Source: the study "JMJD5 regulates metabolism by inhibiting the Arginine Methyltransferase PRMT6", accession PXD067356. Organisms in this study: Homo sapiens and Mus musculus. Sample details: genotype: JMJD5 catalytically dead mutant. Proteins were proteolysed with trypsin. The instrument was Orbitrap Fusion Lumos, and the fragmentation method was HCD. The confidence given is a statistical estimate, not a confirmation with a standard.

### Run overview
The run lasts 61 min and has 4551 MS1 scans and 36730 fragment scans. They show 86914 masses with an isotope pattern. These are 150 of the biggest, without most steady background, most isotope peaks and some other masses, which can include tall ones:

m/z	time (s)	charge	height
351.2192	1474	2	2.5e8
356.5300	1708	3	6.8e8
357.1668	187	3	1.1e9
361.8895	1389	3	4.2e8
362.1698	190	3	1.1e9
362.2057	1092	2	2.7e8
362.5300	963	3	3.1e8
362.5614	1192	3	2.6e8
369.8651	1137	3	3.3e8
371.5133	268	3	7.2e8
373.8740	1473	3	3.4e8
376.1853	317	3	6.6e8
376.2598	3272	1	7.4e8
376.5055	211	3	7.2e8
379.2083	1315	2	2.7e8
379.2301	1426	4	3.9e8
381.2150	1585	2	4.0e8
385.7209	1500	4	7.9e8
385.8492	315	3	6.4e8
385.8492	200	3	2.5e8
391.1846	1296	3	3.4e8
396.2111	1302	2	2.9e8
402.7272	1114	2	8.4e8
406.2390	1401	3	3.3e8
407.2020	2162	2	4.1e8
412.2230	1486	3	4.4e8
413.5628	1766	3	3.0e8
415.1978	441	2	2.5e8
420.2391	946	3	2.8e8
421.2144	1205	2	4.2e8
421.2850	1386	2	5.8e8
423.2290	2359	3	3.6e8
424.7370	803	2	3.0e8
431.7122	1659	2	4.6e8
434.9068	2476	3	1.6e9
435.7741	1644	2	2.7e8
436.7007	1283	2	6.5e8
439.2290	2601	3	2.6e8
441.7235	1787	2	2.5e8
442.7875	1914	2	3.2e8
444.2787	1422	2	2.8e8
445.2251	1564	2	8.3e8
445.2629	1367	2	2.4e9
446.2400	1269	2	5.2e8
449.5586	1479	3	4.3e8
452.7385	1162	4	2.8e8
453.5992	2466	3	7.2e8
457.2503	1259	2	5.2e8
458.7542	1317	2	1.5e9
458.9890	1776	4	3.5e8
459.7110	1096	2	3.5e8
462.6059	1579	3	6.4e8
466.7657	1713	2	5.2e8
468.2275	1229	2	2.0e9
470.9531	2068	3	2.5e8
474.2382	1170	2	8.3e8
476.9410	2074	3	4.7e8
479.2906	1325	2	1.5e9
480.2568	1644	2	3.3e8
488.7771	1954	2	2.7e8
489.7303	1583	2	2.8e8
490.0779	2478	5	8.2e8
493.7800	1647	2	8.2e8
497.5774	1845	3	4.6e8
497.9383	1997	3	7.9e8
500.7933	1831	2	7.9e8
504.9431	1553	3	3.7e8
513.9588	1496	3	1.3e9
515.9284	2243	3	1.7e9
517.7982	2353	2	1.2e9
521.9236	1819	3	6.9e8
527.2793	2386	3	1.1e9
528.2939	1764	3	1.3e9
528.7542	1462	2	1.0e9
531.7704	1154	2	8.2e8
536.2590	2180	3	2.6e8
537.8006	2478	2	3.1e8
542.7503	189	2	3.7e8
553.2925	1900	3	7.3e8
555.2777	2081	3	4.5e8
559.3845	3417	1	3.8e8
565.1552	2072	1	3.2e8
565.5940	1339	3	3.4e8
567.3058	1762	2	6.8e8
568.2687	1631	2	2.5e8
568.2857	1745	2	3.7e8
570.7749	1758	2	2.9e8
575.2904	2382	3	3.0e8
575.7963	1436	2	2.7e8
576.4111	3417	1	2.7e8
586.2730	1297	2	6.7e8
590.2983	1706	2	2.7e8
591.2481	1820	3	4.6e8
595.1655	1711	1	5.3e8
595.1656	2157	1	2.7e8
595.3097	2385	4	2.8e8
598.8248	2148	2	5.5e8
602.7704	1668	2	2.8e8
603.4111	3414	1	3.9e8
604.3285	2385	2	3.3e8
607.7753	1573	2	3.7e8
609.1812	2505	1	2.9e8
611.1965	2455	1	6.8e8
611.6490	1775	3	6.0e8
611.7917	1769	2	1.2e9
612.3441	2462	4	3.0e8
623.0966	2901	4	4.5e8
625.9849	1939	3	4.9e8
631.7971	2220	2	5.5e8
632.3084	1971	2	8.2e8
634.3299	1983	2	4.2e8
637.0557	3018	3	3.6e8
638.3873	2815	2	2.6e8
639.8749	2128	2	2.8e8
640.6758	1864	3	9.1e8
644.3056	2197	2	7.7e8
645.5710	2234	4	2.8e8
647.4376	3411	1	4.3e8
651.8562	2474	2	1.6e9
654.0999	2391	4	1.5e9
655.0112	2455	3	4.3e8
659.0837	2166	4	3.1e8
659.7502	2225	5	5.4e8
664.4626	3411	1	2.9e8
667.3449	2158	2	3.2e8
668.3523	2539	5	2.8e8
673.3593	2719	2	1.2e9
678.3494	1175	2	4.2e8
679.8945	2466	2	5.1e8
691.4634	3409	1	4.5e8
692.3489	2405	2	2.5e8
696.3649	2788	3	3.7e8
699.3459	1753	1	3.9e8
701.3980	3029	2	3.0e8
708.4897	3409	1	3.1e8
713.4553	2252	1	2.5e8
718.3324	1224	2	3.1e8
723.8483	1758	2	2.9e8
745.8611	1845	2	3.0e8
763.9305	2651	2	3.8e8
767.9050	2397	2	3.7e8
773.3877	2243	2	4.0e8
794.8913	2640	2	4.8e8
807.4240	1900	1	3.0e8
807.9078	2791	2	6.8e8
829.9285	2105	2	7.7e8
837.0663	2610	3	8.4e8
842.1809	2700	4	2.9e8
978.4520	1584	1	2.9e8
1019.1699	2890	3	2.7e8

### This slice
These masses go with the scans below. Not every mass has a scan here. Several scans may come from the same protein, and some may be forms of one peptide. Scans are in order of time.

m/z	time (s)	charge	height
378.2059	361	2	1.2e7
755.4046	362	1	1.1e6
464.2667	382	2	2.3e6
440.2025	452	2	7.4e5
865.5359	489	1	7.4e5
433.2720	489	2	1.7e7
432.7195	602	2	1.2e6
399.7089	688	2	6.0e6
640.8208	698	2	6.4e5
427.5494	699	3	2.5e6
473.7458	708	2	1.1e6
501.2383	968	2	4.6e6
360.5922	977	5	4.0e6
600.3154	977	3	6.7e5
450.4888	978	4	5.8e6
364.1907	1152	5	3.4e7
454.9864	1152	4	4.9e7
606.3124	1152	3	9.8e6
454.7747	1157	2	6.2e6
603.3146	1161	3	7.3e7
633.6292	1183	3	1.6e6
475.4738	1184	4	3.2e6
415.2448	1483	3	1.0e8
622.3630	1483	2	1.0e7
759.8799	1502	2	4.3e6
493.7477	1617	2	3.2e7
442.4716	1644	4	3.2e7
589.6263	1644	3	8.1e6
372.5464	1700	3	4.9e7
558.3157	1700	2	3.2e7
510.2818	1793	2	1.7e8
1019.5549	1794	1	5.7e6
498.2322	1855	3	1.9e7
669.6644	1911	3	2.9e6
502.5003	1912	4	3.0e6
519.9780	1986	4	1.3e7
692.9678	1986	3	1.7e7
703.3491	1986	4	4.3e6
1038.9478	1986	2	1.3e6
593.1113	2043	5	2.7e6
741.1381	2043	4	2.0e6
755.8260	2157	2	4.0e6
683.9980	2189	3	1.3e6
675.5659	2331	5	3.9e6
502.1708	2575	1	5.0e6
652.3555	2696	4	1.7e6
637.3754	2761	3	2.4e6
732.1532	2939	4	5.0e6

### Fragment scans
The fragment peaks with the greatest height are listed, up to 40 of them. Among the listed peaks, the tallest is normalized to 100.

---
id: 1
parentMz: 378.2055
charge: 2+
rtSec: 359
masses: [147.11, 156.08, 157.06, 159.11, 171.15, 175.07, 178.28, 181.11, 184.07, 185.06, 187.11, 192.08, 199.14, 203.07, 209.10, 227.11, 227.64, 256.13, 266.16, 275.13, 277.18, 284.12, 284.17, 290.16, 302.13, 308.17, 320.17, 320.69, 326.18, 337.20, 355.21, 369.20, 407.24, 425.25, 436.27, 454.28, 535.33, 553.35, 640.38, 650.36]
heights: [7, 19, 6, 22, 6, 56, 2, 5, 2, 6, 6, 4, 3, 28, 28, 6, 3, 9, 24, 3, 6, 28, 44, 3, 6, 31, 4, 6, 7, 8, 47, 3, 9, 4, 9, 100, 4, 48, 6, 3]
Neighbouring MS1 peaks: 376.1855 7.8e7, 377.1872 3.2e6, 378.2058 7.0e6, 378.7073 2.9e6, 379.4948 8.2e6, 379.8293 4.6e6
Leading candidate: DSVVAHK (0.99)
Protein: E3 ubiquitin-protein ligase ZFP91 (ZFP91, Q96JP5)
Marked peaks: {"454.28": "y4+", "175.07": "a2+", "553.35": "y5+", "355.21": "y3+", "284.17": "y2+", "308.17": "int VAH", "203.07": "b2+", "284.12": "b3-H2O+", "209.10": "int AH", "266.16": "y2-H2O+", "159.11": "int SV-CO", "407.24": "int VVAH", "436.27": "y4-H2O+", "337.20": "y3-H2O+", "147.11": "y1+", "277.18": "y5++", "320.69": "y6++", "187.11": "int SV", "640.38": "y6+", "185.06": "b2-H2O+", "171.15": "int VV-CO", "302.13": "b3+", "181.11": "int AH-CO", "199.14": "int VV", "369.20": "prec-H2O++", "227.64": "y4++"}

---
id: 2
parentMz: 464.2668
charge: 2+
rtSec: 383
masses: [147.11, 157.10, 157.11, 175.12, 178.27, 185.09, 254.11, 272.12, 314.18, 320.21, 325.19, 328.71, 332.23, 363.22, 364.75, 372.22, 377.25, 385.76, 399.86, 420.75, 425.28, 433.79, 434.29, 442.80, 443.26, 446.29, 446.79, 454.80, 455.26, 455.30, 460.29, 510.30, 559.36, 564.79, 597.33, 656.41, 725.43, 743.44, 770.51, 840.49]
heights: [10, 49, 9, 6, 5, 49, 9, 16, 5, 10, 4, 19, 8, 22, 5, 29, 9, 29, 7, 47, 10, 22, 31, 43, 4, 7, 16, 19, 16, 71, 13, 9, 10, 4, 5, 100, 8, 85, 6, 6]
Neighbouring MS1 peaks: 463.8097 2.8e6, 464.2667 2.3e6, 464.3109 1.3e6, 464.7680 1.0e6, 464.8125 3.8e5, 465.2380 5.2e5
Leading candidate: SPSPVQGKK (0.99)
Protein: E3 ubiquitin-protein ligase ZFP91 (ZFP91, Q96JP5)
Marked peaks: {"656.41": "y6+", "743.44": "y7+", "157.10": "a2+", "185.09": "b2+", "420.75": "y8++", "372.22": "y7++", "363.22": "y7-H2O++", "328.71": "y6++", "455.26": "prec-H2O++", "272.12": "b3+", "460.29": "y4+", "559.36": "y5+", "147.11": "y1+", "510.30": "int PVQGK", "254.11": "b3-H2O+", "332.23": "y3+", "725.43": "y7-H2O+", "840.49": "y8+", "314.18": "int QGK", "325.19": "int PVQ", "443.26": "y4-NH3+"}

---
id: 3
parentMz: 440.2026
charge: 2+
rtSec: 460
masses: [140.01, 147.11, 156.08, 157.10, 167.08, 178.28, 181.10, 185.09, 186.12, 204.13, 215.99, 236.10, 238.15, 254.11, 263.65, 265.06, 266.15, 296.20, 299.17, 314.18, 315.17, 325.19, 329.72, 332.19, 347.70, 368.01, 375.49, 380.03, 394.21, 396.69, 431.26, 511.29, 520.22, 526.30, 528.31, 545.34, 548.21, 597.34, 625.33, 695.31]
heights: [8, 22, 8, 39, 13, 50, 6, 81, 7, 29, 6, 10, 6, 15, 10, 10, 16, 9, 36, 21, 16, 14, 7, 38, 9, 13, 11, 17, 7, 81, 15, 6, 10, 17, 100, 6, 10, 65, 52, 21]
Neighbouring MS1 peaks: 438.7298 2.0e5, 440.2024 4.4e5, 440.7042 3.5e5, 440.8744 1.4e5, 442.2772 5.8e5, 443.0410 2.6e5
Relative to scan 2, the neutral mass is about 48.13 Da lighter. Recurring here: that scan's b2+ and y1+. Moved by the same mass, divided by the ion's charge: scan 2's y7+ to 695.31 (y6+ here), y8++ to 396.69 (y7++ here).
Leading candidate: SPS(+79.97)PVQGK (0.99)
Protein: E3 ubiquitin-protein ligase ZFP91 (ZFP91, Q96JP5)
Marked peaks: {"528.31": "y5+", "396.69": "y7++", "185.09": "b2+", "597.34": "y6-H3PO4+", "157.10": "a2+", "332.19": "y3+", "299.17": "y6-H3PO4++", "204.13": "y2+", "147.11": "y1+", "314.18": "y3-H2O+", "695.31": "y6+", "315.17": "y3-NH3+", "254.11": "b3-H3PO4+", "431.26": "y4+", "325.19": "int PVQ", "167.08": "b2-H2O+", "265.06": "int PS(+79.97)", "548.21": "b5+", "520.22": "a5+", "347.70": "y7-H3PO4++", "186.12": "y2-H2O+", "511.29": "y5-NH3+"}

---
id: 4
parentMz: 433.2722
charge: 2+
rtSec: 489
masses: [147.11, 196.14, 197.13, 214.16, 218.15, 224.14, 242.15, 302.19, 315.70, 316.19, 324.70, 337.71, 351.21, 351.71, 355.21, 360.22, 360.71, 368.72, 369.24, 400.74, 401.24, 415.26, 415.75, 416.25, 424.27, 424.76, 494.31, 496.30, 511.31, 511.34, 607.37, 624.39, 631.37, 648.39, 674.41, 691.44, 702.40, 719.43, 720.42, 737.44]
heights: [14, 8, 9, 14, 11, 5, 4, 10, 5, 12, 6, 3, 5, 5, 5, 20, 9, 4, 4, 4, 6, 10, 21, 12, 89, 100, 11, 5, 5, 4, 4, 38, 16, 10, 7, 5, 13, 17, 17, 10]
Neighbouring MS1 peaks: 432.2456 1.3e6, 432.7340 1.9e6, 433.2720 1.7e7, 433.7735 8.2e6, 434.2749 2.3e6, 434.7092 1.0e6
Leading candidate: QLLRHAK (0.99)
Protein: E3 ubiquitin-protein ligase ZFP91 (ZFP91, Q96JP5)
Marked peaks: {"424.76": "prec-NH3++", "424.27": "prec-H2O++", "624.39": "y5+", "360.22": "b6++", "719.43": "b6+", "631.37": "b5-NH3+", "147.11": "y1+", "214.16": "a2+", "702.40": "b6-NH3+", "316.19": "b5-NH3++", "218.15": "y2+", "494.31": "b4-NH3+", "648.39": "b5+", "324.70": "b5++", "351.71": "b6-NH3++", "355.21": "y3+", "315.70": "b5-H2O++", "511.31": "y4+", "351.21": "b6-H2O++", "224.14": "b2-H2O+", "691.44": "a6+", "511.34": "b4+", "607.37": "y5-NH3+", "242.15": "b2+", "369.24": "y6++"}

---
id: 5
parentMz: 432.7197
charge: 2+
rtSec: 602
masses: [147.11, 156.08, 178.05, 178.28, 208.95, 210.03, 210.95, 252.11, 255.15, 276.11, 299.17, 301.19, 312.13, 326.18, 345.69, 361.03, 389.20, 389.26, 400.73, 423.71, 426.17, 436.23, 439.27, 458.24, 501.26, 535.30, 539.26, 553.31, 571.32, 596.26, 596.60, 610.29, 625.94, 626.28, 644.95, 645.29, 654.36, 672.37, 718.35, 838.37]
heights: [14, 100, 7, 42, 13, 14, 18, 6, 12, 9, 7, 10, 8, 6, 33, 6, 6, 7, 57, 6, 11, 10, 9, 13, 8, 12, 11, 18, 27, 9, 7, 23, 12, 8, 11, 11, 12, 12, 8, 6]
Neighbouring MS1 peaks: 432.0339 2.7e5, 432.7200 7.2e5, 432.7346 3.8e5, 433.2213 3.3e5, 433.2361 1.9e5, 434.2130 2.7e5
Leading candidate: SSHNLAVH (0.99)
Protein: E3 ubiquitin-protein ligase ZFP91 (ZFP91, Q96JP5)
Marked peaks: {"156.08": "y1+", "345.69": "y6++", "610.29": "b6+", "553.31": "y5+", "255.15": "y2+", "539.26": "b5+", "426.17": "b4+", "436.23": "int HNLA", "439.27": "y4+", "312.13": "b3+", "299.17": "int NLA", "326.18": "y3+", "389.20": "y7++", "423.71": "prec-H2O++"}

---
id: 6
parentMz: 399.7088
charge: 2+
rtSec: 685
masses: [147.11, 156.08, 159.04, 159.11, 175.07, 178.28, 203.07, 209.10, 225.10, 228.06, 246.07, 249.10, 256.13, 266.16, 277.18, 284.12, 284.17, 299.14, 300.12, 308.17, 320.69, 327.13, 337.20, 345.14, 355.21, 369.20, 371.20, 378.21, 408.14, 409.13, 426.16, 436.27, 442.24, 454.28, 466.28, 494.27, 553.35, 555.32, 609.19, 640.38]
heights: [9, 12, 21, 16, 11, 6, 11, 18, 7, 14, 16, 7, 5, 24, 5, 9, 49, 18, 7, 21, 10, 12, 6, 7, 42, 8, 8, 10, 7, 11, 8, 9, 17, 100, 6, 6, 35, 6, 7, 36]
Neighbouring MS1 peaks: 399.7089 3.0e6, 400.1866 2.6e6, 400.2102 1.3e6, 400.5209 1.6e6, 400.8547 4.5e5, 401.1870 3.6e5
Compared with scan 1, the neutral mass is about 43.01 Da heavier. Shared peaks include scan 1's y1+, y2+, y3+, y4+, y5+, y5++, y6+ and y6++. Shifted by that mass: scan 1's b2+ to 246.07, b3+ to 345.14.
Leading candidate: (+43.01)-DSVVAHK (0.90)
Protein: E3 ubiquitin-protein ligase ZFP91 (ZFP91, Q96JP5)
Marked peaks: {"454.28": "y4+", "284.17": "y2+", "355.21": "y3+", "640.38": "y6+", "553.35": "y5+", "266.16": "y2-H2O+", "159.04": "b1+", "308.17": "int VAH", "209.10": "int AH", "246.07": "b2+", "228.06": "b2-H2O+", "327.13": "b3-H2O+", "320.69": "y6++", "147.11": "y1+", "436.27": "y4-H2O+", "345.14": "b3+", "337.20": "y3-H2O+", "277.18": "y5++"}

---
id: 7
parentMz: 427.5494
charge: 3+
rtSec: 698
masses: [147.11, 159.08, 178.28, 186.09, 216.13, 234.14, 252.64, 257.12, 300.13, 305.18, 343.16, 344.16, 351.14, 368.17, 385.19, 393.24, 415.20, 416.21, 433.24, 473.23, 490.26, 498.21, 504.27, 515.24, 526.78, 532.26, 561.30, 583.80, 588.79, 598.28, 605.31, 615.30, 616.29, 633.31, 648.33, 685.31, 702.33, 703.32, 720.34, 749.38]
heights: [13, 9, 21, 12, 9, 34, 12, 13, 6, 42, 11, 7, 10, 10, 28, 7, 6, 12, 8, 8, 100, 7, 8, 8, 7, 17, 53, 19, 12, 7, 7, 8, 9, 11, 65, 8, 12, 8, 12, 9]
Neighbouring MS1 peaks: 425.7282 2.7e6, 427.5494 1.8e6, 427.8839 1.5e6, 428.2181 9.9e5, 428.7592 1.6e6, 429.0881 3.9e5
Leading candidate: NNRFTSAGQASK (0.99)
Protein: Heterogeneous nuclear ribonucleoprotein L-like (HNRNPLL, Q8WVV9)
Marked peaks: {"490.26": "y5+", "648.33": "y7+", "561.30": "y6+", "305.18": "y3+", "234.14": "y2+", "385.19": "b3+", "583.80": "y11++", "532.26": "b4+", "147.11": "y1+", "257.12": "int AGQ", "186.09": "int GQ", "720.34": "b6+", "416.21": "y4-NH3+", "702.33": "b6-H2O+", "633.31": "b5+", "368.17": "b3-NH3+", "216.13": "y2-H2O+", "749.38": "y8+", "616.29": "b5-NH3+", "159.08": "int SA", "515.24": "b4-NH3+", "703.32": "b6-NH3+", "473.23": "y5-NH3+", "615.30": "b5-H2O+", "504.27": "a4+", "433.24": "y4+", "526.78": "y10++", "344.16": "int SAGQ", "605.31": "a5+"}

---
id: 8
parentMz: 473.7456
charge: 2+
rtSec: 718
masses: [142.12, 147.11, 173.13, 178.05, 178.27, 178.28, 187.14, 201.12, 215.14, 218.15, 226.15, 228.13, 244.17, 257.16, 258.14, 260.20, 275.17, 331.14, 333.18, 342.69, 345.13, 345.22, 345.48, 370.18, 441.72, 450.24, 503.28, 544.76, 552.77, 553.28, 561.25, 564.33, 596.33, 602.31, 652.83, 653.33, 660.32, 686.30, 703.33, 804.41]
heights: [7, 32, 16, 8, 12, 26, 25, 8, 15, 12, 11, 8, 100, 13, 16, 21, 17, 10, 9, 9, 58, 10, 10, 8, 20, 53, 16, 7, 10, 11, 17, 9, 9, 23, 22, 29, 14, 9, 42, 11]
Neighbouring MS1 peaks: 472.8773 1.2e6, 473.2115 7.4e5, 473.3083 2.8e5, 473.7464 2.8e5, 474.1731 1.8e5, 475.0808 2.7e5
Leading candidate: (+43.01)-VTTDKDPK (0.90)
Protein: E3 ubiquitin-protein ligase ZFP91 (ZFP91, Q96JP5)
Marked peaks: {"244.17": "y2+", "703.33": "b6+", "147.11": "y1+", "602.31": "y5+", "804.41": "y7+", "226.15": "y2-H2O+", "686.30": "b6-NH3+"}

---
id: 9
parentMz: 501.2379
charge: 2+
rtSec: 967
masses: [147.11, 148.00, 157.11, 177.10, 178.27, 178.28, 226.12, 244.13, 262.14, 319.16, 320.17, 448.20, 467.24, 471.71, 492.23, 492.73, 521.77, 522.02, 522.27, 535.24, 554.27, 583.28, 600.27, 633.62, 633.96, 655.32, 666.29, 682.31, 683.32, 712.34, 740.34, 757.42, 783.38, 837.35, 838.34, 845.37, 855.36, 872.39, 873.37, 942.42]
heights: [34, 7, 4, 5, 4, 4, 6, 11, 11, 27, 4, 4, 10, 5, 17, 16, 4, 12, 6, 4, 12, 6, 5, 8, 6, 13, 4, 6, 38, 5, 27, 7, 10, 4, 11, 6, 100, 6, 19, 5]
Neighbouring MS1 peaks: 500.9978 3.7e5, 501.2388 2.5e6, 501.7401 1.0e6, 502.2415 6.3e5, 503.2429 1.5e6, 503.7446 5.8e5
Leading candidate: RYFSEGDK (0.99)
Protein: Inosine-5'-monophosphate dehydrogenase 1 (IMPDH1, P20839)
Marked peaks: {"855.36": "b7+", "683.32": "b5+", "147.11": "y1+", "740.34": "b6+", "319.16": "y3+", "492.23": "prec-H2O++", "492.73": "prec-NH3++", "655.32": "a5+", "554.27": "b4+", "838.34": "b7-NH3+", "262.14": "y2+", "244.13": "y2-H2O+", "467.24": "b3+", "682.31": "y6+", "845.37": "y7+", "712.34": "a6+", "535.24": "y5+", "666.29": "b5-NH3+", "320.17": "b2+", "837.35": "b7-H2O+", "448.20": "y4+"}

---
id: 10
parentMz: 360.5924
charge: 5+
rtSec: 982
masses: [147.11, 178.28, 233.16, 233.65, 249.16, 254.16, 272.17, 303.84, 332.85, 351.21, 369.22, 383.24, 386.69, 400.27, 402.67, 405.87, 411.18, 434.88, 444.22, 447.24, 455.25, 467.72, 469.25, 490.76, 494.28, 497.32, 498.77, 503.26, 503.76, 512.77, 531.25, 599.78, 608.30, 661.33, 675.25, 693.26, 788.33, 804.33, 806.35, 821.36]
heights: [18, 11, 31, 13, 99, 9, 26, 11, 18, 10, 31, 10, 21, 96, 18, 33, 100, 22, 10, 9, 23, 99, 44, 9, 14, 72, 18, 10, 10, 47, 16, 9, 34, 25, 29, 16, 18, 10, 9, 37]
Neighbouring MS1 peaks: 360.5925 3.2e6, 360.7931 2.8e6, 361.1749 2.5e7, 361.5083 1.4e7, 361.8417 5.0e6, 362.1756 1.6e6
Leading candidate: SSRAEVRTHYDPPRK (0.90)
Protein: Heterogeneous nuclear ribonucleoprotein H (HNRNPH1, P31943) (or a close relative)
Marked peaks: {"249.16": "y4++", "400.27": "y3+", "497.32": "y4+", "512.77": "b9++", "434.88": "b11+++", "147.11": "y1+", "531.25": "b5+", "494.28": "int VRTH", "444.22": "int SRAE", "503.76": "b9-H2O++", "503.26": "a5+", "351.21": "int PPR", "383.24": "y3-NH3+"}

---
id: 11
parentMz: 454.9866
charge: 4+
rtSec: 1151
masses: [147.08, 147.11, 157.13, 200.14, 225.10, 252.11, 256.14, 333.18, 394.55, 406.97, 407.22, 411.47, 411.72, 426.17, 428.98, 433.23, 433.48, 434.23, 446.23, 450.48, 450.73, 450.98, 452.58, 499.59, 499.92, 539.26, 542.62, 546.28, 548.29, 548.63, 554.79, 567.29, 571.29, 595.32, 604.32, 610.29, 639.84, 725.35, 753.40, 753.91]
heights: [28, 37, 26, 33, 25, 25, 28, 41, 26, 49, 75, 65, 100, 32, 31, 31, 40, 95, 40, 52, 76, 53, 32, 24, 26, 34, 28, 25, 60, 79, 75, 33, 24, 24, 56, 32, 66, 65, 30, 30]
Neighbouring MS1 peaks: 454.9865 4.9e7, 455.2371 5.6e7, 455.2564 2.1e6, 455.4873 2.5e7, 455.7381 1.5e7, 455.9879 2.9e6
Compared with scan 5, this peptide measures about 952.49 Da heavier. Shared peaks include that scan's b4+, b5+ and b6+.
Leading candidate: SSHNLAVHRMIHTGEK (0.99)
Protein: E3 ubiquitin-protein ligase ZFP91 (ZFP91, Q96JP5)
Marked peaks: {"411.72": "y14++++ M+1", "434.23": "y4+", "548.63": "y14+++ M+1", "450.73": "prec-NH3++++", "554.79": "y9++", "639.84": "y11++", "411.47": "y14++++", "548.29": "y14+++", "604.32": "y10++", "450.98": "prec-NH3++++ M+1", "450.48": "prec-H2O++++", "333.18": "y3+", "433.48": "y15++++ M+1", "147.11": "y1+", "539.26": "b5+", "567.29": "b10++", "426.17": "b4+", "610.29": "b6+", "433.23": "y15++++", "753.91": "y13++ M+1", "753.40": "y13++", "147.08": "a2+", "252.11": "int HN", "546.28": "y9-NH3++", "225.10": "int SH", "571.29": "y5+", "595.32": "y10-H2O++"}

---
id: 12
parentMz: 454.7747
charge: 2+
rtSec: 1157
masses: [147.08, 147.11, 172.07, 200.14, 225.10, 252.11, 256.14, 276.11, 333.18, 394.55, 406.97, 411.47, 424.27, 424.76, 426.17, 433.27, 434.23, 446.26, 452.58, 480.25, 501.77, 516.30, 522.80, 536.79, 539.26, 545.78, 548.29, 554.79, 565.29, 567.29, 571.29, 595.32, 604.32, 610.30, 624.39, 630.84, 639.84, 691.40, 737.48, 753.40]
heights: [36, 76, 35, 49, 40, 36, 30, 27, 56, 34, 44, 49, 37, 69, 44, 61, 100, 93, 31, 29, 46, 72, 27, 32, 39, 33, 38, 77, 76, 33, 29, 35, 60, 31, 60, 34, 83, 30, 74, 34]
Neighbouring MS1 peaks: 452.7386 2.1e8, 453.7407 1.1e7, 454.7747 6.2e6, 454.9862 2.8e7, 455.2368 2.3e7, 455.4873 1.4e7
Against scan 4, this peptide measures about 43.00 Da heavier. Recurring here: scan 4's y1+ and y5+. Shifted by that mass: that scan's b5+ to 691.40.
Leading candidate: (+43.01)-QLLRHAK (0.85)
Protein: E3 ubiquitin-protein ligase ZFP91 (ZFP91, Q96JP5)
Marked peaks: {"446.26": "prec-NH3++", "147.11": "y1+", "737.48": "y6+", "624.39": "y5+", "200.14": "y2-H2O+", "172.07": "b1+", "691.40": "b5+"}

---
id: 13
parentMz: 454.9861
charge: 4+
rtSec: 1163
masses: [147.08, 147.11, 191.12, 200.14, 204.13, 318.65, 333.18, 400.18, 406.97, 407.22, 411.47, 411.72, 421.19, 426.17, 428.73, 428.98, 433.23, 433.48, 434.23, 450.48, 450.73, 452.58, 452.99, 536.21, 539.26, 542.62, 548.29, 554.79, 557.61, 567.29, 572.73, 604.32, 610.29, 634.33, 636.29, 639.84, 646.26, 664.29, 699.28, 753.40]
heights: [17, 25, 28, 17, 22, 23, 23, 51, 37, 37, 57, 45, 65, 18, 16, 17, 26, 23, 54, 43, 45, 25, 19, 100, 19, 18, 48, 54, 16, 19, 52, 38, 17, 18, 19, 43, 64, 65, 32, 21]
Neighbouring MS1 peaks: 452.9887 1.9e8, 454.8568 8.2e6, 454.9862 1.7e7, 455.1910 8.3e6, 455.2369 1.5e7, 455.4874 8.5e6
The same precursor as scan 11 and at about the same time. Shared peaks include that scan's y4+, y9++, y10++, y11++, y13++, y14+++, y14++++ and y15++++.
Leading candidate: SSHNLAVHRMIHTGEK (0.99)
Protein: E3 ubiquitin-protein ligase ZFP91 (ZFP91, Q96JP5)
Marked peaks: {"411.47": "y14++++", "434.23": "y4+", "554.79": "y9++", "548.29": "y14+++", "450.73": "prec-NH3++++", "411.72": "y14++++ M+1", "450.48": "prec-H2O++++", "639.84": "y11++", "604.32": "y10++", "433.23": "y15++++", "147.11": "y1+", "333.18": "y3+", "433.48": "y15++++ M+1", "753.40": "y13++", "567.29": "b10++", "539.26": "b5+", "426.17": "b4+", "610.29": "b6+", "147.08": "a2+", "557.61": "b15+++"}

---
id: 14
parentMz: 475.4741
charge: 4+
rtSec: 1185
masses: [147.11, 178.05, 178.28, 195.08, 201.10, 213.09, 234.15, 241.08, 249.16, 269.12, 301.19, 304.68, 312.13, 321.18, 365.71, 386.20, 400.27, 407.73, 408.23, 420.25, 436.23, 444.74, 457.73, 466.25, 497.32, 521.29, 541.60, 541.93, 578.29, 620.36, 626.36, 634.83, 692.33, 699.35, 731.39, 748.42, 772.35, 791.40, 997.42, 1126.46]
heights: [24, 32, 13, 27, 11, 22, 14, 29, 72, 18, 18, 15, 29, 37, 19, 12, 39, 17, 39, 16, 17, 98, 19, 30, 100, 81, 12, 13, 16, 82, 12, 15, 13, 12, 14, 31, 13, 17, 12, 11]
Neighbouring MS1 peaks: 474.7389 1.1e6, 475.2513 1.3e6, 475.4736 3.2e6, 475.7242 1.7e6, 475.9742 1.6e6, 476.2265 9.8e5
Leading candidate: EEENEIREDEEPPRK (0.99)
Protein: E3 ubiquitin-protein ligase ZFP91 (ZFP91, Q96JP5)
Marked peaks: {"497.32": "y4+", "249.16": "y4++", "400.27": "y3+", "241.08": "b2-H2O+", "147.11": "y1+", "578.29": "y9++", "304.68": "y5-H2O++", "634.83": "y10++", "699.35": "y11++", "626.36": "y5+", "1126.46": "b9-H2O+"}

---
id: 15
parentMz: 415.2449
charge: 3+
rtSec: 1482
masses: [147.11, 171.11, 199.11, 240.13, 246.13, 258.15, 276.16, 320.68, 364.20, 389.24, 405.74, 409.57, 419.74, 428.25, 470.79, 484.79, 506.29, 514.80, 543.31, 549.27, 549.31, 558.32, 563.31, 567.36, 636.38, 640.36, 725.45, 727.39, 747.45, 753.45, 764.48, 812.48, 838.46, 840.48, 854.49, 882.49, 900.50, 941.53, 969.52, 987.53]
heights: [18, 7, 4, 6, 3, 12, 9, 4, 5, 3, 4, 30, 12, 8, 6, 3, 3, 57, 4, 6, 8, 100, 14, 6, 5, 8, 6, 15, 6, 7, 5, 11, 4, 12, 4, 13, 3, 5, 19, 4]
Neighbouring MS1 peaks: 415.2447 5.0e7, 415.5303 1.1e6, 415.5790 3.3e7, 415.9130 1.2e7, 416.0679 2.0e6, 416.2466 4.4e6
Leading candidate: KSPRLLC(+57.02)IEK (0.99)
Protein: E3 ubiquitin-protein ligase ZFP91 (ZFP91, Q96JP5)
Marked peaks: {"558.32": "y9++", "514.80": "y8++", "409.57": "prec-NH3+++", "147.11": "y1+", "258.15": "y2-H2O+", "419.74": "b7-NH3++", "276.16": "y2+", "640.36": "int PRLLC(+57.02)", "428.25": "b7++", "549.31": "b9++", "753.45": "int PRLLC(+57.02)I", "549.27": "y4+", "199.11": "b2-NH3+", "543.31": "int RLLC(+57.02)", "838.46": "b7-NH3+", "389.24": "y3+", "506.29": "y8-NH3++", "484.79": "b8++"}

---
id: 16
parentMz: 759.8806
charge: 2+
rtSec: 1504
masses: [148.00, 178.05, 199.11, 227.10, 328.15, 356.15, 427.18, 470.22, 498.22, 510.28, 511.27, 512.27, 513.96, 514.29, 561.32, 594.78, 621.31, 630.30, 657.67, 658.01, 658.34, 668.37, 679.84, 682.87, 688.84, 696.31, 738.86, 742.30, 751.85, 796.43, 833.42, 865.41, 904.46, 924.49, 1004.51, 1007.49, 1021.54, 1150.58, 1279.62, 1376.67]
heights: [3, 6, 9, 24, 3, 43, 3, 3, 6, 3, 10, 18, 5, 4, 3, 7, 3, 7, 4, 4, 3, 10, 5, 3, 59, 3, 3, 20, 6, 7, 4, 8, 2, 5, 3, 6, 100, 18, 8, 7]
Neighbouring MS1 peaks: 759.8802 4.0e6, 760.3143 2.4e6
Leading candidate: AAPEEPQQRPPEAV (0.99)
Protein: E3 ubiquitin-protein ligase ZFP91 (ZFP91, Q96JP5)
Marked peaks: {"1021.54": "y9+", "688.84": "y12++", "356.15": "int PEE", "227.10": "int PE", "1150.58": "y10+", "512.27": "y5+", "668.37": "y6+", "511.27": "y9++", "199.11": "int PE-CO", "1279.62": "y11+", "796.43": "y7+", "1376.67": "y12+", "1007.49": "b9+", "498.22": "b5+", "679.84": "y12-H2O++", "924.49": "y8+", "427.18": "int APEE", "470.22": "a5+", "510.28": "int PQQR", "1004.51": "y9-NH3+"}

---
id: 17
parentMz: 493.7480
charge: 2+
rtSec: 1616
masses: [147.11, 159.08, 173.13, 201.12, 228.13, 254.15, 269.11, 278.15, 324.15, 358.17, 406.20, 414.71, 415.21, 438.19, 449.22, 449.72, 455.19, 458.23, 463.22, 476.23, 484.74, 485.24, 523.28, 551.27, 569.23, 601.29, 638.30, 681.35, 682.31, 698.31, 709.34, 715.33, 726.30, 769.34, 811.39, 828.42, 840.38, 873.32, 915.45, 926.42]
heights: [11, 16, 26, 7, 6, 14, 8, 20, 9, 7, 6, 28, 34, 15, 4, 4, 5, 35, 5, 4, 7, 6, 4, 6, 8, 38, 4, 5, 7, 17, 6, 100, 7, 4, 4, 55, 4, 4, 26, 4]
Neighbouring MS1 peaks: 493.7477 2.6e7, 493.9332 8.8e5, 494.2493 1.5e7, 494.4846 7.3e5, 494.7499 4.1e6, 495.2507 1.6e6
Leading candidate: ASLNWHMK (0.99)
Protein: E3 ubiquitin-protein ligase ZFP91 (ZFP91, Q96JP5) (or a close relative)
Marked peaks: {"715.33": "y5+", "828.42": "y6+", "601.29": "y4+", "458.23": "y7++", "415.21": "y3+", "414.71": "y6++", "173.13": "int SL-CO", "915.45": "y7+", "278.15": "y2+", "698.31": "y5-NH3+", "159.08": "b2+", "438.19": "int NWH", "254.15": "b3-H2O+", "147.11": "y1+", "324.15": "int WH", "269.11": "int HM", "569.23": "int NWHM", "358.17": "y5++", "201.12": "int SL", "484.74": "prec-H2O++", "485.24": "prec-NH3++", "709.34": "b6+", "228.13": "int LN", "551.27": "int LNWH", "406.20": "y6-NH3++", "681.35": "a6+", "455.19": "int WHM", "811.39": "y6-NH3+", "840.38": "b7+", "449.22": "y7-H2O++", "449.72": "y7-NH3++"}

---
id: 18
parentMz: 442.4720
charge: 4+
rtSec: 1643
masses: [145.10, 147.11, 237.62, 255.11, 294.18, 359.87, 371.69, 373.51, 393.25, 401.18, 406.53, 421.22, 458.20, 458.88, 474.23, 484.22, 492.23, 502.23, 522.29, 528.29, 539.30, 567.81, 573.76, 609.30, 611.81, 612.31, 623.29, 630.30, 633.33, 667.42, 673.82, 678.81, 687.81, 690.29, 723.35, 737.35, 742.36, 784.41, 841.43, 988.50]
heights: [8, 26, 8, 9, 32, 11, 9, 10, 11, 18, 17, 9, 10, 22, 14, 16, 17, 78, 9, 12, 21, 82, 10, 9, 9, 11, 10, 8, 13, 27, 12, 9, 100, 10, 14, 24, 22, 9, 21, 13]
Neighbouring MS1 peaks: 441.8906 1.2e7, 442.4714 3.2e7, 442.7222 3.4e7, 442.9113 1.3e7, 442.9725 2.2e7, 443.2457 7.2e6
Leading candidate: DRETMGHRYVEVFK (0.99)
Protein: Heterogeneous nuclear ribonucleoprotein H (HNRNPH1, P31943) (or a close relative)
Marked peaks: {"687.81": "b11++", "567.81": "y9++", "502.23": "b4+", "294.18": "y2+", "147.11": "y1+", "737.35": "b12++", "458.88": "b11+++", "539.30": "y8++", "401.18": "b3+", "492.23": "b8++", "484.22": "b4-H2O+", "474.23": "a4+", "633.33": "y10++", "393.25": "y3+", "359.87": "y8+++", "690.29": "b6+", "573.76": "b9++", "623.29": "b10++", "255.11": "b2-NH3+", "678.81": "b11-H2O++", "522.29": "y4+"}

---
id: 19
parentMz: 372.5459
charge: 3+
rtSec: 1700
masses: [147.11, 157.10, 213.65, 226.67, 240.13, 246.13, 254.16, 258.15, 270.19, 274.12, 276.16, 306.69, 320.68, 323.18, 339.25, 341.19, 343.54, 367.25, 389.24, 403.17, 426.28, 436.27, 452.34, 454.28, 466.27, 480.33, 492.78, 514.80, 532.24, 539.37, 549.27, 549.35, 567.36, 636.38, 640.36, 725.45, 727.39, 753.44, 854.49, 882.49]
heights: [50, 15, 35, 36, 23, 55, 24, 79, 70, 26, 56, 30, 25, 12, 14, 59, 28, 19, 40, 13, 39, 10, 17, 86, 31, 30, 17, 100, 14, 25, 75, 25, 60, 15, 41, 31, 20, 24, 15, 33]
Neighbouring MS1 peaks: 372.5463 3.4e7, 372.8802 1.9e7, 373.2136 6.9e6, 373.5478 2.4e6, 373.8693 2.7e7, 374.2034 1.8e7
Relative to scan 15, this peptide measures about 128.10 Da lighter. Recurring here: that scan's y1+, y2+, y3+, y4+ and y8++.
Leading candidate: SPRLLC(+57.02)IEK (0.99)
Protein: E3 ubiquitin-protein ligase ZFP91 (ZFP91, Q96JP5)
Marked peaks: {"514.80": "y8++", "454.28": "b4+", "258.15": "y2-H2O+", "549.27": "y4+", "567.36": "b5+", "341.19": "b3+", "276.16": "y2+", "246.13": "int LC(+57.02)-CO", "147.11": "y1+", "640.36": "int PRLLC(+57.02)", "389.24": "y3+", "426.28": "a4+", "466.27": "y7++", "480.33": "int PRLL", "343.54": "y8+++", "274.12": "int LC(+57.02)", "539.37": "a5+", "549.35": "b5-H2O+", "753.44": "int PRLLC(+57.02)I", "254.16": "int PR", "727.39": "b6+", "367.25": "int PRL", "157.10": "a2+", "532.24": "y4-NH3+", "403.17": "int C(+57.02)IE", "323.18": "b3-H2O+", "436.27": "b4-H2O+"}

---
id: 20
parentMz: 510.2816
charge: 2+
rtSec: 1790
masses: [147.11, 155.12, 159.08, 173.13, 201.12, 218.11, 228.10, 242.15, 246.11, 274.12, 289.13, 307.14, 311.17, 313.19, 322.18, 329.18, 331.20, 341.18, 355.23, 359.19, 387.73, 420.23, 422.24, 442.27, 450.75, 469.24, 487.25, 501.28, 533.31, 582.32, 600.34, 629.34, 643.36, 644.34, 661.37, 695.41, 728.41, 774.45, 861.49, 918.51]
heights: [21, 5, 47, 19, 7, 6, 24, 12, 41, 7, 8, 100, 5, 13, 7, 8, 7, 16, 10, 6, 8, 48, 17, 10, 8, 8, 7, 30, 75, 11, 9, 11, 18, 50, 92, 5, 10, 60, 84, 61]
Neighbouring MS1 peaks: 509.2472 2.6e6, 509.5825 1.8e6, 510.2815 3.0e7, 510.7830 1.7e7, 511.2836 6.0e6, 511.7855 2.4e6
Leading candidate: TGSLQLIC(+57.02)K (0.99)
Protein: E3 ubiquitin-protein ligase ZFP91 (ZFP91, Q96JP5)
Marked peaks: {"307.14": "y2+", "661.37": "y5+", "861.49": "y7+", "533.31": "y4+", "918.51": "y8+", "774.45": "y6+", "644.34": "y5-NH3+", "420.23": "y3+", "159.08": "b2+", "246.11": "b3+", "501.28": "prec-H2O++", "228.10": "b3-H2O+", "147.11": "y1+", "173.13": "int SL-CO", "422.24": "y7-H2O++", "341.18": "b4-H2O+", "242.15": "int LQ", "582.32": "b6-H2O+", "355.23": "int LQL", "442.27": "int SLQL", "600.34": "b6+", "289.13": "y2-H2O+", "450.75": "y8-H2O++", "469.24": "b5-H2O+", "329.18": "int SLQ", "387.73": "y6++", "331.20": "a4+", "487.25": "b5+", "201.12": "int SL", "274.12": "int IC(+57.02)", "218.11": "a3+", "359.19": "b4+", "311.17": "int SLQ-H2O", "695.41": "b7-H2O+"}

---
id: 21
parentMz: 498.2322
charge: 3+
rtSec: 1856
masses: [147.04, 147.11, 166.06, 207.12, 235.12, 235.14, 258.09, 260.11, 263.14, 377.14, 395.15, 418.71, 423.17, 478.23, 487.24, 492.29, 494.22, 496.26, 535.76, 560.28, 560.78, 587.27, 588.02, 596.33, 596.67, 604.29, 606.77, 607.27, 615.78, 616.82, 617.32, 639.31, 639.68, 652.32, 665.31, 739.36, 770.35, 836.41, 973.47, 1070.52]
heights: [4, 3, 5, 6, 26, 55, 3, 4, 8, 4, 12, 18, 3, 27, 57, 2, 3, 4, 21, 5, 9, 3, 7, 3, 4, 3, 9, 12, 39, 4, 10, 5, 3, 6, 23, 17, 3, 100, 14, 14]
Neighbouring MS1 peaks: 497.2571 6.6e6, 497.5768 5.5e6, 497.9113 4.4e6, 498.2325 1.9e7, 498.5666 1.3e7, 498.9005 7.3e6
Leading candidate: YVC(+57.02)PHPSC(+57.02)GRLF (0.99)
Protein: E3 ubiquitin-protein ligase ZFP91 (ZFP91, Q96JP5)
Marked peaks: {"836.41": "y7+", "487.24": "y8++", "235.14": "a2+", "615.78": "y10++", "478.23": "y8-H2O++", "235.12": "int PH", "665.31": "y11++", "535.76": "y9++", "418.71": "y7++", "739.36": "y6+", "1070.52": "y9+", "973.47": "y8+", "607.27": "y10-NH3++", "395.15": "int C(+57.02)PH", "606.77": "y10-H2O++", "263.14": "b2+", "207.12": "int PH-CO", "652.32": "y5+", "260.11": "int VC(+57.02)", "258.09": "int C(+57.02)P", "494.22": "int VC(+57.02)PH", "423.17": "b3+", "492.29": "y4+"}

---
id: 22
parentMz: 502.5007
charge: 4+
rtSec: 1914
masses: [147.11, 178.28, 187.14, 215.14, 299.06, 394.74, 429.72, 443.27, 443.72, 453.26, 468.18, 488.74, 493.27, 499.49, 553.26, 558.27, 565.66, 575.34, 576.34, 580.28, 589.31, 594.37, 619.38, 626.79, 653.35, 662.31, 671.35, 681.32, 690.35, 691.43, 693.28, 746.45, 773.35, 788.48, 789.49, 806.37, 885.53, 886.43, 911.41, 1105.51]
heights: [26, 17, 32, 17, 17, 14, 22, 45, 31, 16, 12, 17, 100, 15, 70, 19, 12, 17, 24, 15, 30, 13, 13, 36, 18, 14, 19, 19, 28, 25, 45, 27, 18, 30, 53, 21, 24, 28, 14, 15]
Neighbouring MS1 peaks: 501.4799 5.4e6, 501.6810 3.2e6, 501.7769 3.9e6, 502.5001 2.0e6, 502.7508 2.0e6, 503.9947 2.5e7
Leading candidate: MRHGFSGIPITETGTMGSK (0.90)
Protein: Inosine-5'-monophosphate dehydrogenase 1 (IMPDH1, P20839)
Marked peaks: {"443.72": "b8++", "886.43": "b8+", "147.11": "y1+", "681.32": "y7+", "773.35": "b7+", "580.28": "y6+", "911.41": "y9+"}

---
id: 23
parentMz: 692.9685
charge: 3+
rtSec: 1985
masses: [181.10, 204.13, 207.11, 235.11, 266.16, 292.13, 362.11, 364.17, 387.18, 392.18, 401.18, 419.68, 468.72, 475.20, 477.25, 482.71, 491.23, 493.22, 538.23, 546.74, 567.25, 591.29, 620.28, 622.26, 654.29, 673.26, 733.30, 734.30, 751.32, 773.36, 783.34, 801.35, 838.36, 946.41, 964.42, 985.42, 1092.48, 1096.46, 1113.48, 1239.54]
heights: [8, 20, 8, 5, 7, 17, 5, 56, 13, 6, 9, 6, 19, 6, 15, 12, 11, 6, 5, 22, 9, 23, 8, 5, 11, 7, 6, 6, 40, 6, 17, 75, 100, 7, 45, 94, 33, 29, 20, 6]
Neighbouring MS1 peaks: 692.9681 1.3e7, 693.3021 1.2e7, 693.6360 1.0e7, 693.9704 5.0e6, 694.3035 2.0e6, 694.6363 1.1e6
Leading candidate: KHDADSFYQFSC(+57.02)NIC(+57.02)GK (0.99)
Protein: E3 ubiquitin-protein ligase ZFP91 (ZFP91, Q96JP5)
Marked peaks: {"838.36": "y7+", "985.42": "y8+", "801.35": "b7+", "364.17": "y3+", "964.42": "b8+", "751.32": "y6+", "1092.48": "b9+", "1096.46": "y9-NH3+", "591.29": "y5+", "546.74": "b9++", "204.13": "y2+", "1113.48": "y9+", "292.13": "int YQ", "783.34": "b7-H2O+", "477.25": "y4+", "482.71": "b8++", "654.29": "b6+", "401.18": "b7++", "567.25": "b5+", "207.11": "int SF-CO", "620.28": "b10++", "946.41": "b8-H2O+", "266.16": "b2+", "493.22": "y8++", "392.18": "b7-H2O++", "1239.54": "b10+", "734.30": "y6-NH3+", "773.36": "a7+", "419.68": "y7++", "475.20": "int SC(+57.02)NI", "538.23": "b9-NH3++", "235.11": "int SF", "362.11": "int SC(+57.02)N"}

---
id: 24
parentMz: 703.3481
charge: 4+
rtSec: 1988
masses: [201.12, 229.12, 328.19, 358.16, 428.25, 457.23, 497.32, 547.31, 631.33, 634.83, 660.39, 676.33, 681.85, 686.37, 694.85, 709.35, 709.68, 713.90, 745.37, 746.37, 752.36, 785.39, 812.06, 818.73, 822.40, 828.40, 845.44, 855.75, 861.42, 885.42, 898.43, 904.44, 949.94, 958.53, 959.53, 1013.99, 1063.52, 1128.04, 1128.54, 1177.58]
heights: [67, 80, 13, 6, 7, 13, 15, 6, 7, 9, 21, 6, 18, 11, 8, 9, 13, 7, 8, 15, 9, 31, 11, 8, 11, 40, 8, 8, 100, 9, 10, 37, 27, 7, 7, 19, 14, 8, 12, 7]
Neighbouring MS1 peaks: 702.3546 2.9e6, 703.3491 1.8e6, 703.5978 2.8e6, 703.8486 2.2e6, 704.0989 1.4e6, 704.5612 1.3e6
Leading candidate: VEVEVEVKEEENEIREDEEPPRK (0.99)
Protein: E3 ubiquitin-protein ligase ZFP91 (ZFP91, Q96JP5)
Marked peaks: {"861.42": "y21+++", "229.12": "b2+", "201.12": "a2+", "828.40": "b14++", "904.44": "y22+++", "785.39": "y19+++", "949.94": "y15++", "1013.99": "y16++", "497.32": "y4+", "1063.52": "y17++", "457.23": "b4+", "709.68": "y17+++ M+1", "328.19": "b3+", "1128.54": "y18++ M+1", "752.36": "y18+++", "634.83": "y10++", "709.35": "y17+++", "885.42": "y14++", "1128.04": "y18++", "1177.58": "y19++", "358.16": "int EVE", "676.33": "y16+++"}

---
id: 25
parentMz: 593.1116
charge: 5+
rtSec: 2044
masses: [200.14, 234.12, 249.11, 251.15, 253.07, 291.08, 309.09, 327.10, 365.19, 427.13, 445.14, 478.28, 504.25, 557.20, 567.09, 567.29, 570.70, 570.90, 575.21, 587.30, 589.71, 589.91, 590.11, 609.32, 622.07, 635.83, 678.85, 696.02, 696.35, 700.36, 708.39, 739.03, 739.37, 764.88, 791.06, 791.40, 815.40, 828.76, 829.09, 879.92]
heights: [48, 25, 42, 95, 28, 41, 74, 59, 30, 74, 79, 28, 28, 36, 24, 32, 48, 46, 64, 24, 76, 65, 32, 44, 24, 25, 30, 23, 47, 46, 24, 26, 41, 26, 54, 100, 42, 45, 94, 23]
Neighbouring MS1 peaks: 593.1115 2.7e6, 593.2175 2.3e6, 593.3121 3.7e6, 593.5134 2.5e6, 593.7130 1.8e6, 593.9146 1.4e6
Leading candidate: LHNILGVETGGPGGRRAGESGHTVADYLK (0.90)
Protein: Dual specificity tyrosine-phosphorylation-regulated kinase 1A (DYRK1A, Q13627)
Marked peaks: {"791.40": "y24+++ M+1", "251.15": "b2+", "829.09": "y25+++ M+1", "589.71": "prec-NH3^5", "589.91": "prec-NH3^5 M+1", "791.06": "y24+++", "696.35": "y21+++ M+1", "828.76": "y25+++", "609.32": "y5+", "739.37": "y22+++ M+1", "590.11": "prec-NH3^5 M+2", "365.19": "b3+", "478.28": "b4+", "739.03": "y22+++", "708.39": "y6+", "696.02": "y21+++"}

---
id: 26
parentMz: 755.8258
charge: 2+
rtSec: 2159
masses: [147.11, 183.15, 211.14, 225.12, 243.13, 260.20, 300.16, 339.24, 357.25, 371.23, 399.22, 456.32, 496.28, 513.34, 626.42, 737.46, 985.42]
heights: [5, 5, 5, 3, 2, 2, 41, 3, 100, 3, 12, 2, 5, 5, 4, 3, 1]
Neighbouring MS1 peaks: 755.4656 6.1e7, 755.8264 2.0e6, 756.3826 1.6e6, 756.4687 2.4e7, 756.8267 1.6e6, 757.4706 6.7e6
Leading candidate: SFYQFSC(+57.02)NIC(+57.02)GK (0.60)
Protein: E3 ubiquitin-protein ligase ZFP91 (ZFP91, Q96JP5), if the peptide is right
Marked peaks: {"147.11": "y1+", "985.42": "y8+"}

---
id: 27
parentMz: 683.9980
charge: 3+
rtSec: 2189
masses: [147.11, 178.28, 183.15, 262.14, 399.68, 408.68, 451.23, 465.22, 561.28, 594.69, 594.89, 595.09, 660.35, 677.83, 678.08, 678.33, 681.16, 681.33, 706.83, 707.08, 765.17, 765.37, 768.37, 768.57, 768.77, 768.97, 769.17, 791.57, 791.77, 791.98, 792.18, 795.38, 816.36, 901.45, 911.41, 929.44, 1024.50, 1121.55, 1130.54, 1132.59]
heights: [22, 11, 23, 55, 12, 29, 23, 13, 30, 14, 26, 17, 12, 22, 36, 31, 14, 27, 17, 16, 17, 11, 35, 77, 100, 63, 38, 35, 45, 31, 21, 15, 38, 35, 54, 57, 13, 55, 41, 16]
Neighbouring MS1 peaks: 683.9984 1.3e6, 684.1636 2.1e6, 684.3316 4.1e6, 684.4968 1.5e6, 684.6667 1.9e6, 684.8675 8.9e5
Leading candidate: unidentified

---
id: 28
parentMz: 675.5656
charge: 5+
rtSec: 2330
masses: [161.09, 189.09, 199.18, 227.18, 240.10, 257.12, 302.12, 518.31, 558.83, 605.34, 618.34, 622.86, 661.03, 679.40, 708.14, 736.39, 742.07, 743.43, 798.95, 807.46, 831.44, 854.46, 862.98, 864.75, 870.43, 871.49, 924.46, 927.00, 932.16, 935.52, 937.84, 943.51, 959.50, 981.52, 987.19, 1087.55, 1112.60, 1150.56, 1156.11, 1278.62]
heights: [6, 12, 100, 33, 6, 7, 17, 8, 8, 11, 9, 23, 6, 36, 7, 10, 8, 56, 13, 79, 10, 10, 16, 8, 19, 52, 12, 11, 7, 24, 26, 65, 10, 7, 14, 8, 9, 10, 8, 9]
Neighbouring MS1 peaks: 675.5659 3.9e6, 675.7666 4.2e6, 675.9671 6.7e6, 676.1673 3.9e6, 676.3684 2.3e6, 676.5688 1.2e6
Leading candidate: LISTMPGIHLSPEQQQQQLQSLREQVRTK (0.90)
Protein: Mediator of RNA polymerase II transcription subunit 9 (MED9, Q9NWA0)
Marked peaks: {"199.18": "a2+", "807.46": "y13++", "943.51": "y24+++", "743.43": "y12++", "871.49": "y14++", "679.40": "y11++", "227.18": "b2+", "935.52": "y15++", "622.86": "y10++", "862.98": "y14-NH3++", "987.19": "y25+++", "798.95": "y13-NH3++", "189.09": "int ST", "605.34": "int PGIHLS", "927.00": "y15-NH3++", "854.46": "y21+++", "1112.60": "y18++", "518.31": "int PGIHL", "1156.11": "y19++", "742.07": "y18+++", "558.83": "y9++", "257.12": "int QQ", "161.09": "int ST-CO"}

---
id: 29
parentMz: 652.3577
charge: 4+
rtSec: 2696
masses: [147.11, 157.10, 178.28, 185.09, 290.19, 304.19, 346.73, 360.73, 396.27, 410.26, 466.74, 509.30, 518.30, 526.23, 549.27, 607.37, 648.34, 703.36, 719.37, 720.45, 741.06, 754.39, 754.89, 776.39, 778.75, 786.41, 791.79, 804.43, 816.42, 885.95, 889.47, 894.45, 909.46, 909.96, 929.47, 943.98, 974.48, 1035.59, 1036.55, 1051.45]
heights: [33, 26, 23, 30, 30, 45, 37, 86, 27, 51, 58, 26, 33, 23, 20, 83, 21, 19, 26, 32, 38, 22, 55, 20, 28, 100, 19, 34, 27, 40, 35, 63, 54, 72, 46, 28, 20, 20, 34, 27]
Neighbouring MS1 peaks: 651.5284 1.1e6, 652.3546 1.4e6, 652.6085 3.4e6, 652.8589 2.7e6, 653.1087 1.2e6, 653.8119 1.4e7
Leading candidate: ISRIHLVSEPSITHFLQVSWEK (0.90)
Protein: DNA repair protein XRCC4 (XRCC4, Q13426)
Marked peaks: {"786.41": "y13++", "360.73": "b6++", "607.37": "b5+", "894.45": "y15++", "410.26": "b7++", "304.19": "b5++", "889.47": "y7+", "1036.55": "y8+", "147.11": "y1+", "518.30": "b9++", "720.45": "b6+", "185.09": "int PS", "943.98": "y16++", "509.30": "b9-H2O++", "157.10": "int PS-CO", "648.34": "y5+", "549.27": "y4+", "1035.59": "b9+", "776.39": "y6+"}

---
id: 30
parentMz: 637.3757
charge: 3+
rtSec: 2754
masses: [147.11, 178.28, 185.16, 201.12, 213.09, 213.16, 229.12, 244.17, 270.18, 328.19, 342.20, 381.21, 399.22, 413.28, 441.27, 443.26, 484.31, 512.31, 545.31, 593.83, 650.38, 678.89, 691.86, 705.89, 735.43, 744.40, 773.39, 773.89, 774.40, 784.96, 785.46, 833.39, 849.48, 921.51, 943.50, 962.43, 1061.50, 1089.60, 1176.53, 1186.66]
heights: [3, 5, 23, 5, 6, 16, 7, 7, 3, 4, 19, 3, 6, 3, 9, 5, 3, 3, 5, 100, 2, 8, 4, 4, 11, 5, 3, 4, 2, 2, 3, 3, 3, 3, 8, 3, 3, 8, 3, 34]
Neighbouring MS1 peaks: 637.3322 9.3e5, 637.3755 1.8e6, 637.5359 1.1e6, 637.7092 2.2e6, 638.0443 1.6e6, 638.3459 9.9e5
Leading candidate: IVEVLGIPPAHILDQAPK (0.99)
Protein: Dual specificity tyrosine-phosphorylation-regulated kinase 1A (DYRK1A, Q13627)
Marked peaks: {"593.83": "y11++", "1186.66": "y11+", "185.16": "a2+", "342.20": "b3+", "213.16": "b2+", "735.43": "y14++", "441.27": "b4+", "1089.60": "y10+", "678.89": "y13++", "244.17": "y2+", "229.12": "int VE", "399.22": "int EVLG", "201.12": "int VE-CO", "443.26": "y4+", "545.31": "y10++", "328.19": "int VEV", "849.48": "y16++", "147.11": "y1+", "270.18": "int VLG", "921.51": "y8+", "413.28": "a4+", "785.46": "y15++ M+1", "784.96": "y15++", "650.38": "y12++"}

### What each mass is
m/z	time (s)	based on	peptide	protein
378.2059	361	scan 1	DSVVAHK	ZFP91
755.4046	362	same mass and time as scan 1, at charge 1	DSVVAHK	ZFP91
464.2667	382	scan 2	SPSPVQGKK	ZFP91
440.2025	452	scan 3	SPS(+79.97)PVQGK	ZFP91
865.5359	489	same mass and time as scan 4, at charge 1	QLLRHAK	ZFP91
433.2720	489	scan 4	QLLRHAK	ZFP91
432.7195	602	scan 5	SSHNLAVH	ZFP91
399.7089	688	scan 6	(+43.01)-DSVVAHK	ZFP91
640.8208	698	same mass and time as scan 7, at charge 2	NNRFTSAGQASK	HNRNPLL
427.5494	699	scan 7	NNRFTSAGQASK	HNRNPLL
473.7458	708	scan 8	(+43.01)-VTTDKDPK	ZFP91
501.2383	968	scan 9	RYFSEGDK	IMPDH1
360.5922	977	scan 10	SSRAEVRTHYDPPRK	HNRNPH1 (or a close relative)
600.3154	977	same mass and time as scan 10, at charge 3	SSRAEVRTHYDPPRK	HNRNPH1 (or a close relative)
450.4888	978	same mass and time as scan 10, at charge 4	SSRAEVRTHYDPPRK	HNRNPH1 (or a close relative)
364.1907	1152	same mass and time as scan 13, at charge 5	SSHNLAVHRMIHTGEK	ZFP91
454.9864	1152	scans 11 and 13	SSHNLAVHRMIHTGEK	ZFP91
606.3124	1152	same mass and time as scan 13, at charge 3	SSHNLAVHRMIHTGEK	ZFP91
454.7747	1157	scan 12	(+43.01)-QLLRHAK	ZFP91
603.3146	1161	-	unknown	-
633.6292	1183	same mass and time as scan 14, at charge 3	EEENEIREDEEPPRK	ZFP91
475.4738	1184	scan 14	EEENEIREDEEPPRK	ZFP91
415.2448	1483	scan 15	KSPRLLC(+57.02)IEK	ZFP91
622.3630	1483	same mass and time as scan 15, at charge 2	KSPRLLC(+57.02)IEK	ZFP91
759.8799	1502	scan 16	AAPEEPQQRPPEAV	ZFP91
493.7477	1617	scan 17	ASLNWHMK	ZFP91 (or a close relative)
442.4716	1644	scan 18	DRETMGHRYVEVFK	HNRNPH1 (or a close relative)
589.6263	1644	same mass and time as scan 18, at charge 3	DRETMGHRYVEVFK	HNRNPH1 (or a close relative)
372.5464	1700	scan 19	SPRLLC(+57.02)IEK	ZFP91
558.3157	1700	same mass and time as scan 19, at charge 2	SPRLLC(+57.02)IEK	ZFP91
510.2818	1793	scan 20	TGSLQLIC(+57.02)K	ZFP91
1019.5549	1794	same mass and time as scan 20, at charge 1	TGSLQLIC(+57.02)K	ZFP91
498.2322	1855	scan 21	YVC(+57.02)PHPSC(+57.02)GRLF	ZFP91
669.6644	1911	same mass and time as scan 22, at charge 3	MRHGFSGIPITETGTMGSK	IMPDH1
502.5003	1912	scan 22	MRHGFSGIPITETGTMGSK	IMPDH1
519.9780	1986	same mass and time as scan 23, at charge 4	KHDADSFYQFSC(+57.02)NIC(+57.02)GK	ZFP91
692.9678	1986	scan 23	KHDADSFYQFSC(+57.02)NIC(+57.02)GK	ZFP91
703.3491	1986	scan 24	VEVEVEVKEEENEIREDEEPPRK	ZFP91
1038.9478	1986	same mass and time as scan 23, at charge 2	KHDADSFYQFSC(+57.02)NIC(+57.02)GK	ZFP91
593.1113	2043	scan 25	LHNILGVETGGPGGRRAGESGHTVADYLK	DYRK1A
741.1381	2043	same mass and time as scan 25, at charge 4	LHNILGVETGGPGGRRAGESGHTVADYLK	DYRK1A
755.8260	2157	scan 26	SFYQFSC(+57.02)NIC(+57.02)GK (uncertain)	ZFP91, if the peptide is right
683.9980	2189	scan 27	unknown	-
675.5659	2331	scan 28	LISTMPGIHLSPEQQQQQLQSLREQVRTK	MED9
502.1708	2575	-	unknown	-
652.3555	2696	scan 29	ISRIHLVSEPSITHFLQVSWEK	XRCC4
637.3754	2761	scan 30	IVEVLGIPPAHILDQAPK	DYRK1A
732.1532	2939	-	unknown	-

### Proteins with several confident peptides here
- Scans 1, 2, 3, 4, 5, 6, 8, 11, 12, 13, 14, 15, 16, 17, 19, 20, 21, 23 and 24: 16 peptides of E3 ubiquitin-protein ligase ZFP91 (ZFP91, Q96JP5). These scans cover residues 24-37, 101-126, 175-183, 264-286, 342-353, 358-364, 383-398, 413-437 and 443-449 of its 570 residues. 1 of the peptides could also come from a close relative. Scan 26 may belong here too.
- Scans 9 and 22: 2 peptides of Inosine-5'-monophosphate dehydrogenase 1 (IMPDH1, P20839). These scans cover residues 135-153 and 429-436 of its 514 residues.
- Scans 10 and 18: 2 peptides of Heterogeneous nuclear ribonucleoprotein H (HNRNPH1, P31943). These scans cover residues 74-87 and 186-200 of its 449 residues. Each could also come from a close relative.
- Scans 25 and 30: 2 peptides of Dual specificity tyrosine-phosphorylation-regulated kinase 1A (DYRK1A, Q13627). These scans cover residues 373-390 and 423-451 of its 763 residues.